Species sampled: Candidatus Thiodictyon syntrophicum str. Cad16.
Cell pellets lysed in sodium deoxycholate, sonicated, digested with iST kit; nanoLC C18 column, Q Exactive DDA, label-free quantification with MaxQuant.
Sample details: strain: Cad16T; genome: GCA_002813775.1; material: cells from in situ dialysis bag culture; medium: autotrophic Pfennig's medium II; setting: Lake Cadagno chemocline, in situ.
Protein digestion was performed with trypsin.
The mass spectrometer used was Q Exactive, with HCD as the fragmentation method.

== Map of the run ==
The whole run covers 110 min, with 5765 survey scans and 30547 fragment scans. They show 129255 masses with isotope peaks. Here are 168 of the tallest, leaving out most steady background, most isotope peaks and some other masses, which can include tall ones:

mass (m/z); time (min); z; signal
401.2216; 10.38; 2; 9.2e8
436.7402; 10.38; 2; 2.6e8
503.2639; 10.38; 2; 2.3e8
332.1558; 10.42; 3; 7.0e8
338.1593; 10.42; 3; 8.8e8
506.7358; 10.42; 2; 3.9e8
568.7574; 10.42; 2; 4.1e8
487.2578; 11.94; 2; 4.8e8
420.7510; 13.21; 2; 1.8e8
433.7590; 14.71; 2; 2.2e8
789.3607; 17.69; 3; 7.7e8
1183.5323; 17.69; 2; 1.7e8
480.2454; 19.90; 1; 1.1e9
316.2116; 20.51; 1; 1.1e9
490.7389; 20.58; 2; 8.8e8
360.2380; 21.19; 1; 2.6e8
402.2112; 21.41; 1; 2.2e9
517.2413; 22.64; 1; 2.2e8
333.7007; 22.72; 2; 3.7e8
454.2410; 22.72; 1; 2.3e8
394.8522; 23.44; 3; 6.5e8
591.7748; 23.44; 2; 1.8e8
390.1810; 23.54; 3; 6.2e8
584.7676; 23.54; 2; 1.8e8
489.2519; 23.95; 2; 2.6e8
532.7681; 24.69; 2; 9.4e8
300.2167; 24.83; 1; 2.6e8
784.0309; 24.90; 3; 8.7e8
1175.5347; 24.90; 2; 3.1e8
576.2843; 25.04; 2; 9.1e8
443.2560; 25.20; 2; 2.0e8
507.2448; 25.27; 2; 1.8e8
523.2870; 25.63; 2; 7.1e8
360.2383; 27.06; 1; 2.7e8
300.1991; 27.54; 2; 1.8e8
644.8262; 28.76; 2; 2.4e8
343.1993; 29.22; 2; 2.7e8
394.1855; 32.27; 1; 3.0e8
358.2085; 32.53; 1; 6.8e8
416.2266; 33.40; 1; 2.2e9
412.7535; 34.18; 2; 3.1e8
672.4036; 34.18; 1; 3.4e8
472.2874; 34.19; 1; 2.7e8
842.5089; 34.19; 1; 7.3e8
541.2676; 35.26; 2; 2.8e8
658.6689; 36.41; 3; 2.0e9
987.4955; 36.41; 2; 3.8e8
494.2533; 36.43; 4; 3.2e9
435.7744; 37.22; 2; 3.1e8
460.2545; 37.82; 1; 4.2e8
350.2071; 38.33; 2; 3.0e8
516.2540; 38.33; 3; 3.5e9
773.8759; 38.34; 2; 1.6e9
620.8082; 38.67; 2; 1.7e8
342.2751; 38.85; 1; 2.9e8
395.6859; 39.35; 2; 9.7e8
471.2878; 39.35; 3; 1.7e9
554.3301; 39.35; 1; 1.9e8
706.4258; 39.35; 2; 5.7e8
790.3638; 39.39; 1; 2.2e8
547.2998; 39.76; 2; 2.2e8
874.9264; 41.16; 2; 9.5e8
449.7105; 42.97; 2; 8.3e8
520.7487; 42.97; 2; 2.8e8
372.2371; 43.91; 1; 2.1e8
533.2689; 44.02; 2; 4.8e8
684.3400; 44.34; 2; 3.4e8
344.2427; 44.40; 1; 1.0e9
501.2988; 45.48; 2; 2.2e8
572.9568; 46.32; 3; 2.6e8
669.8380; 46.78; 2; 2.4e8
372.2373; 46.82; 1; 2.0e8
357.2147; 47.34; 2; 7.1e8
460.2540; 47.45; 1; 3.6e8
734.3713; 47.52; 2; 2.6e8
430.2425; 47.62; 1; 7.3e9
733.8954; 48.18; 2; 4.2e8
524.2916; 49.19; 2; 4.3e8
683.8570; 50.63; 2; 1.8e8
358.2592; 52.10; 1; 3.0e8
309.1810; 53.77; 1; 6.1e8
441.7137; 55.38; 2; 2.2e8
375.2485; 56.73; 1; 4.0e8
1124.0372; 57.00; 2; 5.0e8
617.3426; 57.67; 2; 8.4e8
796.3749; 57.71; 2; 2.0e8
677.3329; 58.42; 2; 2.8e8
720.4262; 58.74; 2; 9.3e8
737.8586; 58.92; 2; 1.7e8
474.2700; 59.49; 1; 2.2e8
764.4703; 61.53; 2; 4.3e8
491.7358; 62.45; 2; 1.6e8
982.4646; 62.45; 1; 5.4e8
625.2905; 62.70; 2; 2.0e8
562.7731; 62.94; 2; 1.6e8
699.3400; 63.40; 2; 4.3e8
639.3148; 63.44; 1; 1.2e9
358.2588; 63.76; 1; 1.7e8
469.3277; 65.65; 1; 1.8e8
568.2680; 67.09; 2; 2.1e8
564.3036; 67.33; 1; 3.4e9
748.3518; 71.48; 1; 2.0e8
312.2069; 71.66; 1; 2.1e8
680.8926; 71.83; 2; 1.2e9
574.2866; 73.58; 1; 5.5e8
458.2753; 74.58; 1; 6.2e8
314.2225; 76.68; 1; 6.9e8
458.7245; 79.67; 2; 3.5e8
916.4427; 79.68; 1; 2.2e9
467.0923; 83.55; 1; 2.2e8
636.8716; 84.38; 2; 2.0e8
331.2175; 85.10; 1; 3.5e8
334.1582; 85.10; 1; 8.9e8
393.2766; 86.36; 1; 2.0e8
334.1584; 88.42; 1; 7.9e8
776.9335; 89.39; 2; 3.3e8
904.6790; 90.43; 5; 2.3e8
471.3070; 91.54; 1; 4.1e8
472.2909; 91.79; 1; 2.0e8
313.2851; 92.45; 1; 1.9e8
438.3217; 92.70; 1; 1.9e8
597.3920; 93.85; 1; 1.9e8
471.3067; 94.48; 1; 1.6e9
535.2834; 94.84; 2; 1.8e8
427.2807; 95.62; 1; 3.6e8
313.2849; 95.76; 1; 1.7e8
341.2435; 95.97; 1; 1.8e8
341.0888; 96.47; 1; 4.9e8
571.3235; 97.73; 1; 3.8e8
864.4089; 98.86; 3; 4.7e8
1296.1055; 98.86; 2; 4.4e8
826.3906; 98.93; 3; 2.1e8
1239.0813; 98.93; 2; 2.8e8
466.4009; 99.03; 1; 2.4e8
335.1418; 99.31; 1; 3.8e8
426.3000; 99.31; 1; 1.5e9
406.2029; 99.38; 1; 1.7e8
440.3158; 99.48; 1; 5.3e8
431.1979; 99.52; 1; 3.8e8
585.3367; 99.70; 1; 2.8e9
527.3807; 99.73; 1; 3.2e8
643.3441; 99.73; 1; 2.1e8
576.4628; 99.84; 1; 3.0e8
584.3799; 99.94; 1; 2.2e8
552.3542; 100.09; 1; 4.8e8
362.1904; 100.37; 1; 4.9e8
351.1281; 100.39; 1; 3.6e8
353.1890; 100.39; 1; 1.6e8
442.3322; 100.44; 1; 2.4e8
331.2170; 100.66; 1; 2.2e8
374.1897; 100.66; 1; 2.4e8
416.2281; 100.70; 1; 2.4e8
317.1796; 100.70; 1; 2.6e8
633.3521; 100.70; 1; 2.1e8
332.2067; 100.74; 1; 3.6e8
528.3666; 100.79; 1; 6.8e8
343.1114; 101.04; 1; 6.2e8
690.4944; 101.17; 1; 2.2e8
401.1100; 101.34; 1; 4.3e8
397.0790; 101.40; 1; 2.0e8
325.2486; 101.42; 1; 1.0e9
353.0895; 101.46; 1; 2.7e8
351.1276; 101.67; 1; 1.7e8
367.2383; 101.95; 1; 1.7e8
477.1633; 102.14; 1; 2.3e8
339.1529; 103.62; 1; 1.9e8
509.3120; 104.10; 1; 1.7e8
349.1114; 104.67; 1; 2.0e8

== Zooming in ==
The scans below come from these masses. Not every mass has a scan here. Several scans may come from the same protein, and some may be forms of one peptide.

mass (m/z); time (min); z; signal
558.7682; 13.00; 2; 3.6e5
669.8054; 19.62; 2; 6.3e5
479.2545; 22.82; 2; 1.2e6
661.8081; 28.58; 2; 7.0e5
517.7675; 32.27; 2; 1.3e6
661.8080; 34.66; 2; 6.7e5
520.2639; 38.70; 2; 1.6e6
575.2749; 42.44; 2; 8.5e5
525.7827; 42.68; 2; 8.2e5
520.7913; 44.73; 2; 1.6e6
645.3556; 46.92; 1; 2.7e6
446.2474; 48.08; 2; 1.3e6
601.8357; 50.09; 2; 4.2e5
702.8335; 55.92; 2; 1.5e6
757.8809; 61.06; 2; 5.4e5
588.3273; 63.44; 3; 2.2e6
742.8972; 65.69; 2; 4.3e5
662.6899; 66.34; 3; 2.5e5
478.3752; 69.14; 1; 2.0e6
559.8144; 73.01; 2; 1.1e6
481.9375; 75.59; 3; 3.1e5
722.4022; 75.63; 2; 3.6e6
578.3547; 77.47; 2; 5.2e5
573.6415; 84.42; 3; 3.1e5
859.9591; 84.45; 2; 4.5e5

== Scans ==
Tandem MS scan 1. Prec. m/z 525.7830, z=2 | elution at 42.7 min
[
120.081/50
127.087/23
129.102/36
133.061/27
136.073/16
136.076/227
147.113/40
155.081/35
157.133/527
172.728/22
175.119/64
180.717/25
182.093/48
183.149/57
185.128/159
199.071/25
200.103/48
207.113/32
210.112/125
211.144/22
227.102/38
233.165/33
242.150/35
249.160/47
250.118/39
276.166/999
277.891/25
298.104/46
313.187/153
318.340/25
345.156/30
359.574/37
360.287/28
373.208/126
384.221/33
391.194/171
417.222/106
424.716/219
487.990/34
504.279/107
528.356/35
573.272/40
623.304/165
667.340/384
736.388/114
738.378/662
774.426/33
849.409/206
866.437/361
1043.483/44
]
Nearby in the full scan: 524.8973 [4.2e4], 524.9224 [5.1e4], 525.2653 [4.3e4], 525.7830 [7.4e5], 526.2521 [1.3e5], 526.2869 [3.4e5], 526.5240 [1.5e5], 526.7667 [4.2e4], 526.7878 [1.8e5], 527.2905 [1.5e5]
Assignments: y1+ +R 175.119, y2+ +T 276.166, y3+ +D 391.194, y4+ +L 504.279, y5+ +Y 667.340, y6+ +A 738.378, y7+ +Q 866.437, b2+ +AL 185.128, b3+ +Q 313.187, b4+ +A 384.221, y7-NH3+ 849.409, y7-H2O++ 424.716, a2+ 157.133, QA internal 200.103, LQ internal 242.150, imm(Y) 136.076
Candidate: ALQAYLDTR
Conf.: 99%
Other contenders: none
Source protein: Tubulin like (THSYN_09885, A0A2K8U851, Candidatus Thiodictyon)

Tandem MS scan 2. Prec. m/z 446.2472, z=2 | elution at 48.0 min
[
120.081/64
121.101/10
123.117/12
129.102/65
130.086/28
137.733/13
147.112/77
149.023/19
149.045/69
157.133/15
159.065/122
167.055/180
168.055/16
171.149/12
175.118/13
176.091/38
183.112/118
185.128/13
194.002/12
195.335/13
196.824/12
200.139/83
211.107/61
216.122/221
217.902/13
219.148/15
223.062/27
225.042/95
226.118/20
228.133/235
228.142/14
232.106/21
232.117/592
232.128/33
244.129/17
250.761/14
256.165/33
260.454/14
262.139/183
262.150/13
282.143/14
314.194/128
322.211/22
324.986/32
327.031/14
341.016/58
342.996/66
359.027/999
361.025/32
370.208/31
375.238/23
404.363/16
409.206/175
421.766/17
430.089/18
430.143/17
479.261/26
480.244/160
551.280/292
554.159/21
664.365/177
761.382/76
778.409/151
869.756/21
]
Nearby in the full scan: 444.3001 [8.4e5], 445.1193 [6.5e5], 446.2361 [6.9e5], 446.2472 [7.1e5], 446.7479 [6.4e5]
Assignments: y1+ +K 147.112, y2+ +D 262.139, y3+ +F 409.206, y4+ +A 480.244, y5+ +A 551.280, y6+ +I 664.365, y7+ +N 778.409, b2+ +IN 228.133, y1-H2O+ 129.102, y1-NH3+ 130.086, y2-H2O+ 244.129, y7-NH3+ 761.382, b2-NH3+ 211.107, a2+ 200.139, IA-CO internal 157.133, IA internal 185.128, IAA internal 256.165, NIAA internal 370.208, imm(F) 120.081
Candidate: INIAAFDK
Conf.: 90%
Other contenders: none
Source protein: Tubulin like (THSYN_09885, A0A2K8U851, Candidatus Thiodictyon)

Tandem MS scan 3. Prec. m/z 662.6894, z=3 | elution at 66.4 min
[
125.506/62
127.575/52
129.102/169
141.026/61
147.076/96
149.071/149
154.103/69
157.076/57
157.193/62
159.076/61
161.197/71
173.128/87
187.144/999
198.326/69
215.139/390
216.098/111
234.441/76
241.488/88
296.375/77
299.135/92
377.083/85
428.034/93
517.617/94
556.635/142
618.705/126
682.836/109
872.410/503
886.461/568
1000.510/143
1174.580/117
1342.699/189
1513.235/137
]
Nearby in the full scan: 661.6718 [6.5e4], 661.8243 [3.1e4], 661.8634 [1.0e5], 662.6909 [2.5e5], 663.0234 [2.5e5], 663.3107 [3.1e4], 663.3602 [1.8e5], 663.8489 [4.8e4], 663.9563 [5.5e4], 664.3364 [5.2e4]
Assignments: y8+ 872.410, y9+ +K 1000.510, y13+ 1342.699, y17++ 886.461, b2+ +TL 215.139, a2+ 187.144, AS internal 159.076, SQ internal 216.098
Candidate: TLSQTIASALKPEVDAEGR
Conf.: 60%
Other contenders: none
Source protein: Tubulin like (THSYN_09885, A0A2K8U851, Candidatus Thiodictyon), if the peptide is right

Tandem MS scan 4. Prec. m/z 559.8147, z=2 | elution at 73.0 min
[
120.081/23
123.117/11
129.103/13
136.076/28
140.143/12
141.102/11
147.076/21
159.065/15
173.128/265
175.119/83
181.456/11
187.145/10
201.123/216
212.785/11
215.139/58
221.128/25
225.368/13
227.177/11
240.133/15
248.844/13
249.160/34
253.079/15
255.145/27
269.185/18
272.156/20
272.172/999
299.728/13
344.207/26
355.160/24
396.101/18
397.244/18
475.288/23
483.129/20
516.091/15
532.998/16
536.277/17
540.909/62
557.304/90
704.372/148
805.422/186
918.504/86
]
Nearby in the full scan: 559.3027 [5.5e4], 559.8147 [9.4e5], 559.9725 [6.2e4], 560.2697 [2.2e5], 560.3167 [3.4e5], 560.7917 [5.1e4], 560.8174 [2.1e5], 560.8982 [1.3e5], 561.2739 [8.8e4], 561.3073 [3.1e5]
Assignments: y1+ +R 175.119, y2+ +P 272.172, y5+ +GID 557.304, y6+ +F 704.372, y7+ +T 805.422, y8+ +I 918.504, b2+ +SL 201.123, y2-NH3+ 255.145, b4-H2O+ 397.244, a2+ 173.128, IT-CO internal 187.145, IT internal 215.139, LI internal 227.177, imm(F) 120.081
Candidate: SLITFGIDPR
Conf.: 99%
Other contenders: none
Source protein: Tubulin like (THSYN_09885, A0A2K8U851, Candidatus Thiodictyon)

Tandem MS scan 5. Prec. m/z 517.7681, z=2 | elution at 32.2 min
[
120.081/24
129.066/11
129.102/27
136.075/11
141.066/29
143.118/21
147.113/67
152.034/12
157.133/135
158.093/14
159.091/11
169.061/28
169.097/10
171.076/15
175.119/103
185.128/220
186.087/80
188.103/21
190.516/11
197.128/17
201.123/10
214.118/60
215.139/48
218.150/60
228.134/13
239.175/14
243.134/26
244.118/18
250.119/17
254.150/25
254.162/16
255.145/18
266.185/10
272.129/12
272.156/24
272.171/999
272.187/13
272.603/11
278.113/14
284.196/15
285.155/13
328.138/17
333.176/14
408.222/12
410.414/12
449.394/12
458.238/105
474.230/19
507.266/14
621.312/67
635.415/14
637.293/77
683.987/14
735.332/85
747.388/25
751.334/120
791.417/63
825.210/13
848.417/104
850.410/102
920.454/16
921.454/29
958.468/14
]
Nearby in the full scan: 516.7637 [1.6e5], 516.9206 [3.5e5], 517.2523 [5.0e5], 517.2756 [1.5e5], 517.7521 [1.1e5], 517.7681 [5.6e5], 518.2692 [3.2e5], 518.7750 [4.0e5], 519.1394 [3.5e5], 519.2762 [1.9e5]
Assignments: y1+ +R 175.119, y2+ +P 272.171, y4+ +SD 474.230, y5+ +Y 637.293, y6+ +N 751.334, y7+ +V 850.410, b2+ +LA 185.128, b3+ +V 284.196, y1-NH3+ 158.093, y2-H2O+ 254.162, y2-NH3+ 255.145, b3-H2O+ 266.185, a2+ 157.133, VN internal 214.118, NY-CO internal 250.119, NY internal 278.113, AVN internal 285.155, imm(Y) 136.075
Candidate: LAVNYSDPR
Conf.: 99%
Other contenders: none
Source protein: Tubulin like (THSYN_09885, A0A2K8U851, Candidatus Thiodictyon)

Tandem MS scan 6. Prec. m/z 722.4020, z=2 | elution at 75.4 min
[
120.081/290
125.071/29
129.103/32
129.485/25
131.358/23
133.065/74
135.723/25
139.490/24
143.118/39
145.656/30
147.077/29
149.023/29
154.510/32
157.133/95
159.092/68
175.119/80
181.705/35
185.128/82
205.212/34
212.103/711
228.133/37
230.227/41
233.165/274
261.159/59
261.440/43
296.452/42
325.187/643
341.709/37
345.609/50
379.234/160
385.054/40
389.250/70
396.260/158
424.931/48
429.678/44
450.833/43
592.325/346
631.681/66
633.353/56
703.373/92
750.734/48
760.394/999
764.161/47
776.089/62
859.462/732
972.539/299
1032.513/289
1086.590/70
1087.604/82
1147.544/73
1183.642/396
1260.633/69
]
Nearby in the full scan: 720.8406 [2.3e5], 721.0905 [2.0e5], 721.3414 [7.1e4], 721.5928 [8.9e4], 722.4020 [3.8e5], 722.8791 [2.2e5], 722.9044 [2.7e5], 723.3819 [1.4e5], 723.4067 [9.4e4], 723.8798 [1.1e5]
Assignments: y1+ +R 175.119, y3+ +LT 389.250, y6+ +AQD 703.373, y7+ +G 760.394, y8+ +V 859.462, y9+ +L 972.539, y10+ +N 1086.590, y11+ +P 1183.642, y11++ 592.325, b2+ +LF 261.159, a2+ 233.165, PN internal 212.103, NL internal 228.133, PNL internal 325.187, imm(F) 120.081
Candidate: LFPNLVGAQDLTR
Conf.: 99%
Other contenders: none
Source protein: Reductase (THSYN_22510, A0A2K8UD03, Candidatus Thiodictyon)

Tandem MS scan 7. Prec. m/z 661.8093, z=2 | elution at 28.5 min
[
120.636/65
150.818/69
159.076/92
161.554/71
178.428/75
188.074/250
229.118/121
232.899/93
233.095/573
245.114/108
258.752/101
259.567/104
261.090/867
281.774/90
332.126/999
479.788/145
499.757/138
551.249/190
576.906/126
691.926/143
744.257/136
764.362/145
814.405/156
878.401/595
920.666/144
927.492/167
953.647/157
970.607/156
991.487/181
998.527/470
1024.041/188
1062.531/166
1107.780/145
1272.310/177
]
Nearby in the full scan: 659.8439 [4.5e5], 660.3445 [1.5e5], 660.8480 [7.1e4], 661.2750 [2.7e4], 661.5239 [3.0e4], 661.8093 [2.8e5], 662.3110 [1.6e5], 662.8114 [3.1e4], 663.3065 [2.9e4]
Assignments: y4+ 551.249, y6+ +NV 764.362, y7+ +N 878.401, y8+ +L 991.487, y9+ +A 1062.531, b2+ +ME 261.090, b3+ +A 332.126, y7-CH4SO+ 814.405, y8-CH4SO+ 927.492, y9-CH4SO+ 998.527, a2+ 233.095
Candidate: MEALNNVM(ox)QEK
Conf.: 99%
Other contenders: none
Source protein: Reductase (THSYN_22510, A0A2K8UD03, Candidatus Thiodictyon)

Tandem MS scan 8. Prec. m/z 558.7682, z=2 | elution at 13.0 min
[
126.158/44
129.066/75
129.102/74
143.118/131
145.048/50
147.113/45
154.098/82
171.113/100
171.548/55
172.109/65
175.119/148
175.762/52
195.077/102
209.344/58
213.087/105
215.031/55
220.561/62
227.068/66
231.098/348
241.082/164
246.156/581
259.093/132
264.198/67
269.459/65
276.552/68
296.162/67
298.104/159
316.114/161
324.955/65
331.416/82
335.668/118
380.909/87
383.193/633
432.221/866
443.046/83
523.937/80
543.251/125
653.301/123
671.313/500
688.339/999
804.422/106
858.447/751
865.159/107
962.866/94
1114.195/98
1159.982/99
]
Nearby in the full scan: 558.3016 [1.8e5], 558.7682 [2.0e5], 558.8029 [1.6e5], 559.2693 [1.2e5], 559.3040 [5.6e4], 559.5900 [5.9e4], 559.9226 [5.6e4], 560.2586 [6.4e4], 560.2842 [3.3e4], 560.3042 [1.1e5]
Assignments: y1+ +R 175.119, y2+ +A 246.156, y4+ +GE 432.221, y6+ +QQ 688.339, y8+ +GL 858.447, b2+ +EE 259.093, b3+ +G 316.114, y5-NH3+ 543.251, y6-NH3+ 671.313, y6-H2O++ 335.668, b2-H2O+ 241.082, b3-H2O+ 298.104, a2+ 231.098, GL-CO internal 143.118, GL internal 171.113
Candidate: EEGLQQGEAR
Conf.: 99%
Other contenders: none
Source protein: Cytosolic protein (THSYN_06155, A0A2K8U4Q5, Candidatus Thiodictyon)

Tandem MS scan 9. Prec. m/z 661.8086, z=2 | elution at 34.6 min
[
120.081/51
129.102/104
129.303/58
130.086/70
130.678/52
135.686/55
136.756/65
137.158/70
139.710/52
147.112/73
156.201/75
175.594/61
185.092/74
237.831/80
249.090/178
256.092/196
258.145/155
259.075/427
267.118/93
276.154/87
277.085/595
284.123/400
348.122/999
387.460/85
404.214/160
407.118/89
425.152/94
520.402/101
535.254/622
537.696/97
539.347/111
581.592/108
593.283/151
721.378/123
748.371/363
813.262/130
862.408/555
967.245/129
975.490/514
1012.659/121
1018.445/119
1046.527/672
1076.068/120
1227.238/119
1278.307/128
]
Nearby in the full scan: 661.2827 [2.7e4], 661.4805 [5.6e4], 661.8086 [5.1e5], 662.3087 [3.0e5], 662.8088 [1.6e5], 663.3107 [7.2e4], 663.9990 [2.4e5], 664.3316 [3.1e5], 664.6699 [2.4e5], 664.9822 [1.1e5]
Assignments: y1+ +K 147.112, y2+ +E 276.154, y3+ +Q 404.214, y4+ +M 535.254, y6+ +NV 748.371, y7+ +N 862.408, y8+ +L 975.490, y9+ +A 1046.527, b2+ +M(ox)E 277.085, b3+ +A 348.122, y1-H2O+ 129.102, y1-NH3+ 130.086, y2-H2O+ 258.145, b2-H2O+ 259.075, b3-CH4SO+ 284.123, a2+ 249.090
Candidate: M(ox)EALNNVMQEK
Conf.: 99%
Other contenders: none
Source protein: Reductase (THSYN_22510, A0A2K8UD03, Candidatus Thiodictyon)

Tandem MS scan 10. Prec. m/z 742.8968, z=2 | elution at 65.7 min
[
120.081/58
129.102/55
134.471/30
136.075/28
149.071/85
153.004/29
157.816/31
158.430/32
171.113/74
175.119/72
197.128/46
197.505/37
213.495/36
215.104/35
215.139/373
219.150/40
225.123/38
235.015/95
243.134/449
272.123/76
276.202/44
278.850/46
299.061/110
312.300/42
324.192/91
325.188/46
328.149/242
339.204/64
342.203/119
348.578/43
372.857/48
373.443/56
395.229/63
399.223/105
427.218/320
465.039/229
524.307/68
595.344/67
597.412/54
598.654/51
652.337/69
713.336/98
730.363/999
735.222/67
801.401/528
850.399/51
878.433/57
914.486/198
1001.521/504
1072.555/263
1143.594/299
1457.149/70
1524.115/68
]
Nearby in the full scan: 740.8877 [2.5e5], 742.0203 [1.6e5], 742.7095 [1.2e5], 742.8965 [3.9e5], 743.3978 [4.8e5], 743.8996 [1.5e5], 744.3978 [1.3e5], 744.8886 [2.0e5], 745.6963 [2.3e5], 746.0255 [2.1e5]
Assignments: y1+ +R 175.119, y6+ 730.363, y7+ +A 801.401, y8+ +L 914.486, y9+ +S 1001.521, y10+ +A 1072.555, y11+ +A 1143.594, b2+ +EL 243.134, b3+ +V 342.203, y6-NH3+ 713.336, b2-H2O+ 225.123, b3-H2O+ 324.192, b4-H2O+ 395.229, a2+ 215.139, VA internal 171.113, LAPG internal 339.204
Candidate: ELVAASLAPGNTWR
Conf.: 99%
Other contenders: none
Source protein: Tubulin like (THSYN_09885, A0A2K8U851, Candidatus Thiodictyon)

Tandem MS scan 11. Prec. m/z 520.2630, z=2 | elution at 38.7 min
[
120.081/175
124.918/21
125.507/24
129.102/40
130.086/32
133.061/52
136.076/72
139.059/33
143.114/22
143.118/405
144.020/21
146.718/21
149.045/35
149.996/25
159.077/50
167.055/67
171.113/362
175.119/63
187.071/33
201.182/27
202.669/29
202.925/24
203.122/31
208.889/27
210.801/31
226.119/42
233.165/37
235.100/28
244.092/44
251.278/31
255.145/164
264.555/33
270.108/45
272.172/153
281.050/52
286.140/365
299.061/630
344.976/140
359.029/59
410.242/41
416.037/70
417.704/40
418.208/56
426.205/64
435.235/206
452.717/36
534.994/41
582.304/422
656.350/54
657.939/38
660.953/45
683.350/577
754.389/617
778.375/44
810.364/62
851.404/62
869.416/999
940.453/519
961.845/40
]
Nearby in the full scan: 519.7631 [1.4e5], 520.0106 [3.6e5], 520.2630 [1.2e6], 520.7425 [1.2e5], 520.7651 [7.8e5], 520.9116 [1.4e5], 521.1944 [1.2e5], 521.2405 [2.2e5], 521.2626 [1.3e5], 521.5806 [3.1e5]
Assignments: y1+ +R 175.119, y2+ +P 272.172, y3+ +Y 435.235, y4+ +F 582.304, y5+ +T 683.350, y6+ +A 754.389, y7+ +D 869.416, y8+ +A 940.453, b2+ +VA 171.113, b3+ +D 286.140, y2-NH3+ 255.145, y3-NH3+ 418.208, y7-H2O+ 851.404, y7-H2O++ 426.205, a2+ 143.118, AD-CO internal 159.077, AD internal 187.071, imm(F) 120.081, imm(Y) 136.076
Candidate: VADATFYPR
Conf.: 99%
Other contenders: none
Source protein: Uridylate kinase (pyrH, A0A2K8UCU9, Candidatus Thiodictyon)

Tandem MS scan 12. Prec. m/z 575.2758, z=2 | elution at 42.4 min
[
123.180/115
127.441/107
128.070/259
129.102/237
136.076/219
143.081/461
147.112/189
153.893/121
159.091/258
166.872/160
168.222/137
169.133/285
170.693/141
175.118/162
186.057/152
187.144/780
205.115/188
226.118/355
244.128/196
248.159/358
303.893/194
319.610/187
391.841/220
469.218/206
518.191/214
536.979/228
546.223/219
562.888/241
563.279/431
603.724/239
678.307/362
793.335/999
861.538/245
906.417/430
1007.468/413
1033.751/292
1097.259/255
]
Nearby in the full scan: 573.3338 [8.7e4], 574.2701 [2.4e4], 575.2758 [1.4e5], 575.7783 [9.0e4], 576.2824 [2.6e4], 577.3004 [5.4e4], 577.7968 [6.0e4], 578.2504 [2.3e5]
Assignments: y1+ +K 147.112, y2+ +T 248.159, y4+ +WE 563.279, y5+ +D 678.307, y6+ +D 793.335, y7+ +L 906.417, y8+ +T 1007.468, b2+ +AA 143.081, b3+ +T 244.128, y1-H2O+ 129.102, b3-H2O+ 226.118, imm(W) 159.091
Candidate: AATLDDWETK
Conf.: 99%
Other contenders: none
Source protein: Tubulin like (THSYN_09885, A0A2K8U851, Candidatus Thiodictyon)

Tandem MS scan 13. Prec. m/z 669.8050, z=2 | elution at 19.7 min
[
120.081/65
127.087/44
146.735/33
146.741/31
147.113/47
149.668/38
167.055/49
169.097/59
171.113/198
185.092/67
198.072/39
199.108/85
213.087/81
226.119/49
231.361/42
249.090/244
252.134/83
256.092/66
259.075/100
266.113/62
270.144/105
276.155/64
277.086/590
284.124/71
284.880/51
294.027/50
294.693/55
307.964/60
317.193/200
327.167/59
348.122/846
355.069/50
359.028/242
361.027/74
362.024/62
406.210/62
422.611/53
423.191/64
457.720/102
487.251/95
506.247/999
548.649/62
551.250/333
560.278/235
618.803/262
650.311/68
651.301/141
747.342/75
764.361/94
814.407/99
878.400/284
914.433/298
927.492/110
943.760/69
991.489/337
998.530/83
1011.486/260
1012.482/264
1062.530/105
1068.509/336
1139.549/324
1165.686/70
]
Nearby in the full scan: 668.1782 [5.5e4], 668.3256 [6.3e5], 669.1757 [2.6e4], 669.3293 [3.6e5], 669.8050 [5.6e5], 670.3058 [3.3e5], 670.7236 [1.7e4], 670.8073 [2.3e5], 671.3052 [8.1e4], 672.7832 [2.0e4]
Against scan 7, the neutral mass is about 15.99 Da heavier. The peaks in common include scan 7's y4+, y6+, y7+, y8+ and y9+. Moved by the same mass: that scan's b2+ to 277.086, b3+ to 348.122.
Assignments: y1+ +K 147.113, y2+ +E 276.155, y4+ +M(ox)Q 551.250, y6+ +NV 764.361, y7+ +N 878.400, y8+ +L 991.489, y9+ +A 1062.530, b2+ +M(ox)E 277.086, b3+ +A 348.122, y4-CH4SO+ 487.251, y6-NH3+ 747.342, y7-CH4SO+ 814.407, y8-CH4SO+ 927.492, y9-CH4SO+ 998.530, b2-CH4SO+ 213.087, b2-H2O+ 259.075, b3-CH4SO+ 284.124, a2+ 249.090
Candidate: M(ox)EALNNVM(ox)QEK
Conf.: 99%
Other contenders: none
Source protein: Reductase (THSYN_22510, A0A2K8UD03, Candidatus Thiodictyon)
Looks chimeric with: TPAGPPAADQDAAR (2+, m/z 669.33): b2+ 199.108, b3+ 270.144, y3+ 317.193, b4+ 327.167, y5+ 560.278, y9+ 914.433, y10+ 1011.486, y11+ 1068.509, y12+ 1139.549

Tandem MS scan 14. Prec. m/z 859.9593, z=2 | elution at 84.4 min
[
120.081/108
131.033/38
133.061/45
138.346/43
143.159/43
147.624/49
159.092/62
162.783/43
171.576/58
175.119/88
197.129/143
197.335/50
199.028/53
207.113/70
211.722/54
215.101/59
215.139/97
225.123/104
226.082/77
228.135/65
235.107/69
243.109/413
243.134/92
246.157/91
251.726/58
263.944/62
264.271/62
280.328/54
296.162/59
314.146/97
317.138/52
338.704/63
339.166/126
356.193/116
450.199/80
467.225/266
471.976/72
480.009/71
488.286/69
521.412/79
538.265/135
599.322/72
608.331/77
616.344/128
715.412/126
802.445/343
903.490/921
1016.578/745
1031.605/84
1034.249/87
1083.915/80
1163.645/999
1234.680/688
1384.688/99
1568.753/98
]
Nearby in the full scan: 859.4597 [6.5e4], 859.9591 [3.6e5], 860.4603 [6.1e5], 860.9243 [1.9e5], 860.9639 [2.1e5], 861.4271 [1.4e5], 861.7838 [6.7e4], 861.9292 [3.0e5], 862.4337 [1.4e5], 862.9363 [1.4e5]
Assignments: y1+ +R 175.119, y2+ +A 246.157, y4+ +EL 488.286, y5+ +Q 616.344, y6+ +V 715.412, y7+ +S 802.445, y8+ +T 903.490, y9+ +I 1016.578, y10+ +F 1163.645, y11+ +A 1234.680, b2+ +EI 243.134, y5-NH3+ 599.322, b2-H2O+ 225.123, b3-H2O+ 339.166, b4-H2O+ 467.225, b5-H2O+ 538.265, a2+ 215.139, IN internal 228.135, NQ internal 243.109, NQA internal 314.146, INQ internal 356.193, imm(F) 120.081
Candidate: EINQAFITSVQELAR
Conf.: 99%
Other contenders: none
Source protein: Tubulin like (THSYN_09885, A0A2K8U851, Candidatus Thiodictyon)

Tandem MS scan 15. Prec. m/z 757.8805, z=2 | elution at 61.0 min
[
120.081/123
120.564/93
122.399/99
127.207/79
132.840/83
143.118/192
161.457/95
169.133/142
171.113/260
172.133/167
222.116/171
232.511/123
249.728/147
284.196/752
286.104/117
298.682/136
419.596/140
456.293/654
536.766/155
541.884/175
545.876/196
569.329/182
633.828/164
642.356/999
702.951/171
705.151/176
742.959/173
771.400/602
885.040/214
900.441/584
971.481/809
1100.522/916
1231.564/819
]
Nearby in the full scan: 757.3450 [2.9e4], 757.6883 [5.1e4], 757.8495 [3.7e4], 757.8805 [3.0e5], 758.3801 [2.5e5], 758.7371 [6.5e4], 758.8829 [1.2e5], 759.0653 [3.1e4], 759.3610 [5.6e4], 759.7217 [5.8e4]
Assignments: y4+ 456.293, y6+ +GE 642.356, y7+ +E 771.400, y8+ +E 900.441, y9+ +A 971.481, y10+ +E 1100.522, y11+ +M 1231.564, b2+ +GL 171.113, b3+ +L 284.196, a2+ 143.118
Candidate: GLLMEAEEGEPIAR
Conf.: 99%
Other contenders: none
Source protein: Tubulin like (THSYN_09885, A0A2K8U851, Candidatus Thiodictyon)

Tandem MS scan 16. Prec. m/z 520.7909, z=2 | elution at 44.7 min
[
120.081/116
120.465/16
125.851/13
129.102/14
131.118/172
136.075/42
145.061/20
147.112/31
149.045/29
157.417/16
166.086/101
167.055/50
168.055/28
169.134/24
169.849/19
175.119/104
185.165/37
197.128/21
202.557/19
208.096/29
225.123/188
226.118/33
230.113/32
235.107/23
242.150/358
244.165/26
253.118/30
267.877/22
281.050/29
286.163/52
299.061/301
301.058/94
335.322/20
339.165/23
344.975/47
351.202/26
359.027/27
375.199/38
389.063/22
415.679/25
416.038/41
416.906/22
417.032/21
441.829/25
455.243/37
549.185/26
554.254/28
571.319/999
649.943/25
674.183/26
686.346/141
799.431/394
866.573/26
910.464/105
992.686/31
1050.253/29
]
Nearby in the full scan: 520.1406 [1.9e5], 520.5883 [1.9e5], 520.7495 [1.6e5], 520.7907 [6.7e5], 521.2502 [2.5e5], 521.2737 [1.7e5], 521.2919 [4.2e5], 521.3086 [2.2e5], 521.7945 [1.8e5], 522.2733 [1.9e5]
Assignments: y1+ +R 175.119, y3+ +AE 375.199, y5+ +PV 571.319, y5++ 286.163, y6+ +D 686.346, y7+ +L 799.431, b2+ +LQ 242.150, y8-NH3+ 910.464, y8-H2O++ 455.243, b2-NH3+ 225.123, PV-CO internal 169.134, PV internal 197.128
Candidate: LQLDPVAER
Conf.: 99%
Other contenders: none
Source protein: Tubulin like (THSYN_09885, A0A2K8U851, Candidatus Thiodictyon)

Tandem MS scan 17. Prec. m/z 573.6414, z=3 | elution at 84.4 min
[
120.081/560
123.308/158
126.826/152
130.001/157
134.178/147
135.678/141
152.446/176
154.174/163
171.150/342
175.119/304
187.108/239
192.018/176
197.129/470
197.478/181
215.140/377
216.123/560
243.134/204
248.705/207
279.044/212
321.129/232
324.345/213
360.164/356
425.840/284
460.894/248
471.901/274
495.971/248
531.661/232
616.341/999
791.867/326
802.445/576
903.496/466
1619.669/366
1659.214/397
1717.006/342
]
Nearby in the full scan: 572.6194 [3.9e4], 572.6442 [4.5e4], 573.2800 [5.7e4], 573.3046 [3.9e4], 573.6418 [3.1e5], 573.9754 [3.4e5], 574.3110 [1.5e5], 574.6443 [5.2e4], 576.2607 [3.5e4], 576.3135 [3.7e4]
Same neutral mass as scan 14, in a different charge state and at about the same time. Recurring here: that scan's b2+, y1+, y5+, y7+ and y8+.
Assignments: y1+ +R 175.119, y5+ 616.341, y7+ +SV 802.445, y8+ +T 903.496, b2+ +EI 243.134, a2+ 215.140, imm(F) 120.081
Candidate: EINQAFITSVQELAR
Conf.: 90%
Other contenders: none
Source protein: Tubulin like (THSYN_09885, A0A2K8U851, Candidatus Thiodictyon)

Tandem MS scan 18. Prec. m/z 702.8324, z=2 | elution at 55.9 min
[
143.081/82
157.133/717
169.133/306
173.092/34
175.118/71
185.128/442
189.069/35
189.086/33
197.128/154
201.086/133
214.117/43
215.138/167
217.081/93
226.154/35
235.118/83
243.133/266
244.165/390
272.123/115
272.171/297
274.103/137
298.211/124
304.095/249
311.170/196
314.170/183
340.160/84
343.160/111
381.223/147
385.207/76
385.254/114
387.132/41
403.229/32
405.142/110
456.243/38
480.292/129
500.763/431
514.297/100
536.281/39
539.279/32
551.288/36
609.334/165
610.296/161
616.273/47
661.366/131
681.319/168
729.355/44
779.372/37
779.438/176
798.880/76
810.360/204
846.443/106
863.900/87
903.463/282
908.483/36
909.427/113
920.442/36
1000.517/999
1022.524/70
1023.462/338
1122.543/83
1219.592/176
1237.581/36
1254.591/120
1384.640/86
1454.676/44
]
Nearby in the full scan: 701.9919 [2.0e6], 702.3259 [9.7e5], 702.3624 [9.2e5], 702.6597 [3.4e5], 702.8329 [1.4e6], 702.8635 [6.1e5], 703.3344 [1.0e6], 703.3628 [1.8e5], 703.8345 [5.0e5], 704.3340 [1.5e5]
Assignments: y1+ +R 175.118, y2+ +P 272.171, y3+ +I 385.254, y4+ +E 514.297, y5+ +F 661.366, y7+ +GQ 846.443, y8+ +G 903.463, y9+ +P 1000.517, y9++ 500.763, y10++ +T 551.288, b2+ +MG 189.069, b3+ +D 304.095, b4+ +T 405.142, b4-H2O+ 387.132, GDT internal 274.103, PGGQ internal 340.160, PGGQFE internal 616.273
Candidate: MGDTPGGQFEIPR
Conf.: 99%
Other contenders: none
Source protein: Reductase (THSYN_22510, A0A2K8UD03, Candidatus Thiodictyon)
Looks chimeric with: AIPVNVEYDVER (2+, m/z 702.36): b2+ 185.128, y3+ 403.229, y5+ 681.319, y6+ 810.360, y7+ 909.427, y9+ 1122.543, y10+ 1219.592

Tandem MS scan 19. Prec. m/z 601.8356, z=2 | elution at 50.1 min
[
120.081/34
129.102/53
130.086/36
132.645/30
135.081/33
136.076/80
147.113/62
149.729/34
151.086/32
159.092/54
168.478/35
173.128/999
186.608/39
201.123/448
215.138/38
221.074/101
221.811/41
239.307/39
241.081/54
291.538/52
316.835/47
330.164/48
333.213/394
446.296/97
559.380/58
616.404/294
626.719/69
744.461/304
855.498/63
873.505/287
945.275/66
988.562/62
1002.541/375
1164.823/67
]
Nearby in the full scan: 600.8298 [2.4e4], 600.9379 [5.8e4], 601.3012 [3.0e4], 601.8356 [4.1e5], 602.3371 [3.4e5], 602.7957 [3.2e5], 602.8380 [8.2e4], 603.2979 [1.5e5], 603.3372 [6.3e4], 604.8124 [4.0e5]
Assignments: y1+ +K 147.113, y3+ +SV 333.213, y4+ +I 446.296, y5+ +L 559.380, y6+ +G 616.404, y7+ +Q 744.461, y8+ +E 873.505, y9+ +E 1002.541, b2+ +SL 201.123, b3+ +E 330.164, y1-H2O+ 129.102, y1-NH3+ 130.086, y8-H2O+ 855.498, a2+ 173.128
Candidate: SLEEQGLISVK
Conf.: 99%
Other contenders: none
Source protein: Transcriptional regulator Crp (THSYN_26265, A0A2K8UET8, Candidatus Thiodictyon)

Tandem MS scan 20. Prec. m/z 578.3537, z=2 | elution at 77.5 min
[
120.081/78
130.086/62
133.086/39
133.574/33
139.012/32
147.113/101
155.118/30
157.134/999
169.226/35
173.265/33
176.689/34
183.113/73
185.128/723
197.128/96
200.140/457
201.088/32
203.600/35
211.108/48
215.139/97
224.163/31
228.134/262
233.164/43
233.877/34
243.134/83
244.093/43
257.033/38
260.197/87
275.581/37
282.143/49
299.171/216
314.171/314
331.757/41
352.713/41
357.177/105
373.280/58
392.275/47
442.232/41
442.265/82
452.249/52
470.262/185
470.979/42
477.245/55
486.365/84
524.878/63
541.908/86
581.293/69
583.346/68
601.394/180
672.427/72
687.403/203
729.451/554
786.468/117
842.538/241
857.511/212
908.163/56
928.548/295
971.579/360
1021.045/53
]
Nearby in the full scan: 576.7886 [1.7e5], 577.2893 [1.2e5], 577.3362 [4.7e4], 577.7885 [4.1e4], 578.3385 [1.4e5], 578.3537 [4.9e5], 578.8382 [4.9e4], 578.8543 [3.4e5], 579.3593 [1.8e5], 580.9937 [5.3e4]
Assignments: y1+ +K 147.113, y2+ +I 260.197, y3+ +L 373.280, y4+ +L 486.365, y5+ +D 601.394, y6+ +A 672.427, y7+ +G 729.451, y8+ +I 842.538, y9+ +E 971.579, b2+ +AI 185.128, b3+ +E 314.171, y1-NH3+ 130.086, a2+ 157.134, IE-CO internal 215.139, IE internal 243.134, GAD internal 244.093, IGAD internal 357.177
Candidate: AIEIGADLLIK
Conf.: 99%
Other contenders: none
Source protein: Uridylate kinase (pyrH, A0A2K8UCU9, Candidatus Thiodictyon)
Looks chimeric with: NLAAVLANLEK (2+, m/z 578.34): b2+ 228.134, b3+ 299.171, y6+ 687.403, y7+ 786.468, y8+ 857.511, y9+ 928.548

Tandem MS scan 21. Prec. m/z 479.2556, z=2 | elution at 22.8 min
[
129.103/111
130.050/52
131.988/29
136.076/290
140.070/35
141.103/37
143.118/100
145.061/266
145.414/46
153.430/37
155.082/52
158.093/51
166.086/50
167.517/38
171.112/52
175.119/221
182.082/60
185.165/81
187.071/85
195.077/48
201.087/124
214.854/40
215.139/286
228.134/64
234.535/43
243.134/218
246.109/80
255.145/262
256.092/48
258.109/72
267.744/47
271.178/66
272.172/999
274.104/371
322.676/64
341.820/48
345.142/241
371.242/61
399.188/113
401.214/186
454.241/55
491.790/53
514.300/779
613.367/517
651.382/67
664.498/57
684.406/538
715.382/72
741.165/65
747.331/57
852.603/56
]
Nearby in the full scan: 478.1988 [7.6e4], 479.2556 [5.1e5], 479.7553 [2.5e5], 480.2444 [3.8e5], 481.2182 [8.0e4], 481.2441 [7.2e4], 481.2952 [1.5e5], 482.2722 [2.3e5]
Assignments: y1+ +R 175.119, y2+ +P 272.172, y3+ +E 401.214, y4+ +I 514.300, y5+ +V 613.367, y6+ +A 684.406, b2+ +SG 145.061, b3+ +E 274.104, b4+ +A 345.142, y1-NH3+ 158.093, y2-NH3+ 255.145, b3-H2O+ 256.092, a3+ 246.109, AV-CO internal 143.118, AV internal 171.112, GE internal 187.071, EA internal 201.087, IE-CO internal 215.139, IE internal 243.134, GEA internal 258.109
Candidate: SGEAVIEPR
Conf.: 99%
Other contenders: none
Source protein: Tubulin like (THSYN_09885, A0A2K8U851, Candidatus Thiodictyon)

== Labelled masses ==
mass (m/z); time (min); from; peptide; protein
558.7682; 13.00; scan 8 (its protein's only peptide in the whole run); EEGLQQGEAR; Cytosolic protein (A0A2K8U4Q5) (rests on one peptide)
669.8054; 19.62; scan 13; M(ox)EALNNVM(ox)QEK; Reductase (A0A2K8UD03)
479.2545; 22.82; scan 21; SGEAVIEPR; Tubulin like (A0A2K8U851)
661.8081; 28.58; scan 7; MEALNNVM(ox)QEK; Reductase (A0A2K8UD03)
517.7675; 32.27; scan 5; LAVNYSDPR; Tubulin like (A0A2K8U851)
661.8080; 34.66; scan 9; M(ox)EALNNVMQEK; Reductase (A0A2K8UD03)
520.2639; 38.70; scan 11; VADATFYPR; pyrH
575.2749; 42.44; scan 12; AATLDDWETK; Tubulin like (A0A2K8U851)
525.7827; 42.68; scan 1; ALQAYLDTR; Tubulin like (A0A2K8U851)
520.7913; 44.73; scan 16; LQLDPVAER; Tubulin like (A0A2K8U851)
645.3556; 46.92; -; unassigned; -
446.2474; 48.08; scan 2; INIAAFDK; Tubulin like (A0A2K8U851)
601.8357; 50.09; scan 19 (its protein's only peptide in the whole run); SLEEQGLISVK; Transcriptional regulator Crp (A0A2K8UET8) (rests on one peptide)
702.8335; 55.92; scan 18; MGDTPGGQFEIPR; Reductase (A0A2K8UD03)
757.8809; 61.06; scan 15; GLLMEAEEGEPIAR; Tubulin like (A0A2K8U851)
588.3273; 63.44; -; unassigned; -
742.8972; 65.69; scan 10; ELVAASLAPGNTWR; Tubulin like (A0A2K8U851)
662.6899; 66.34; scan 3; TLSQTIASALKPEVDAEGR (uncertain); Tubulin like (A0A2K8U851), if the peptide is right
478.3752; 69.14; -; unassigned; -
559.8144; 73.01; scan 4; SLITFGIDPR; Tubulin like (A0A2K8U851)
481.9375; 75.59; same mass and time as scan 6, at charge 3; LFPNLVGAQDLTR; Reductase (A0A2K8UD03)
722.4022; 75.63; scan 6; LFPNLVGAQDLTR; Reductase (A0A2K8UD03)
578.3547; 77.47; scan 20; AIEIGADLLIK; pyrH
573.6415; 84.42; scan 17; EINQAFITSVQELAR; Tubulin like (A0A2K8U851)
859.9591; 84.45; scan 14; EINQAFITSVQELAR; Tubulin like (A0A2K8U851)

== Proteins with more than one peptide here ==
- Scans 1, 2, 4, 5, 10, 12, 14, 15, 16, 17 and 21: 10 peptides of Tubulin like (THSYN_09885, A0A2K8U851, Candidatus Thiodictyon). These scans cover residues 35-44, 73-80, 137-150, 372-381, 394-402, 414-428, 527-549, 645-653 and 680-688 of its 1099 residues. Scan 3 may belong here too.
- Scans 6, 7, 9, 13 and 18: 3 peptides of Reductase (THSYN_22510, A0A2K8UD03, Candidatus Thiodictyon). These scans cover residues 120-132, 381-393 and 441-451 of its 526 residues.
- Scans 11 and 20: 2 peptides of Uridylate kinase (pyrH, A0A2K8UCU9, Candidatus Thiodictyon). These scans cover residues 150-160 and 175-183 of its 240 residues.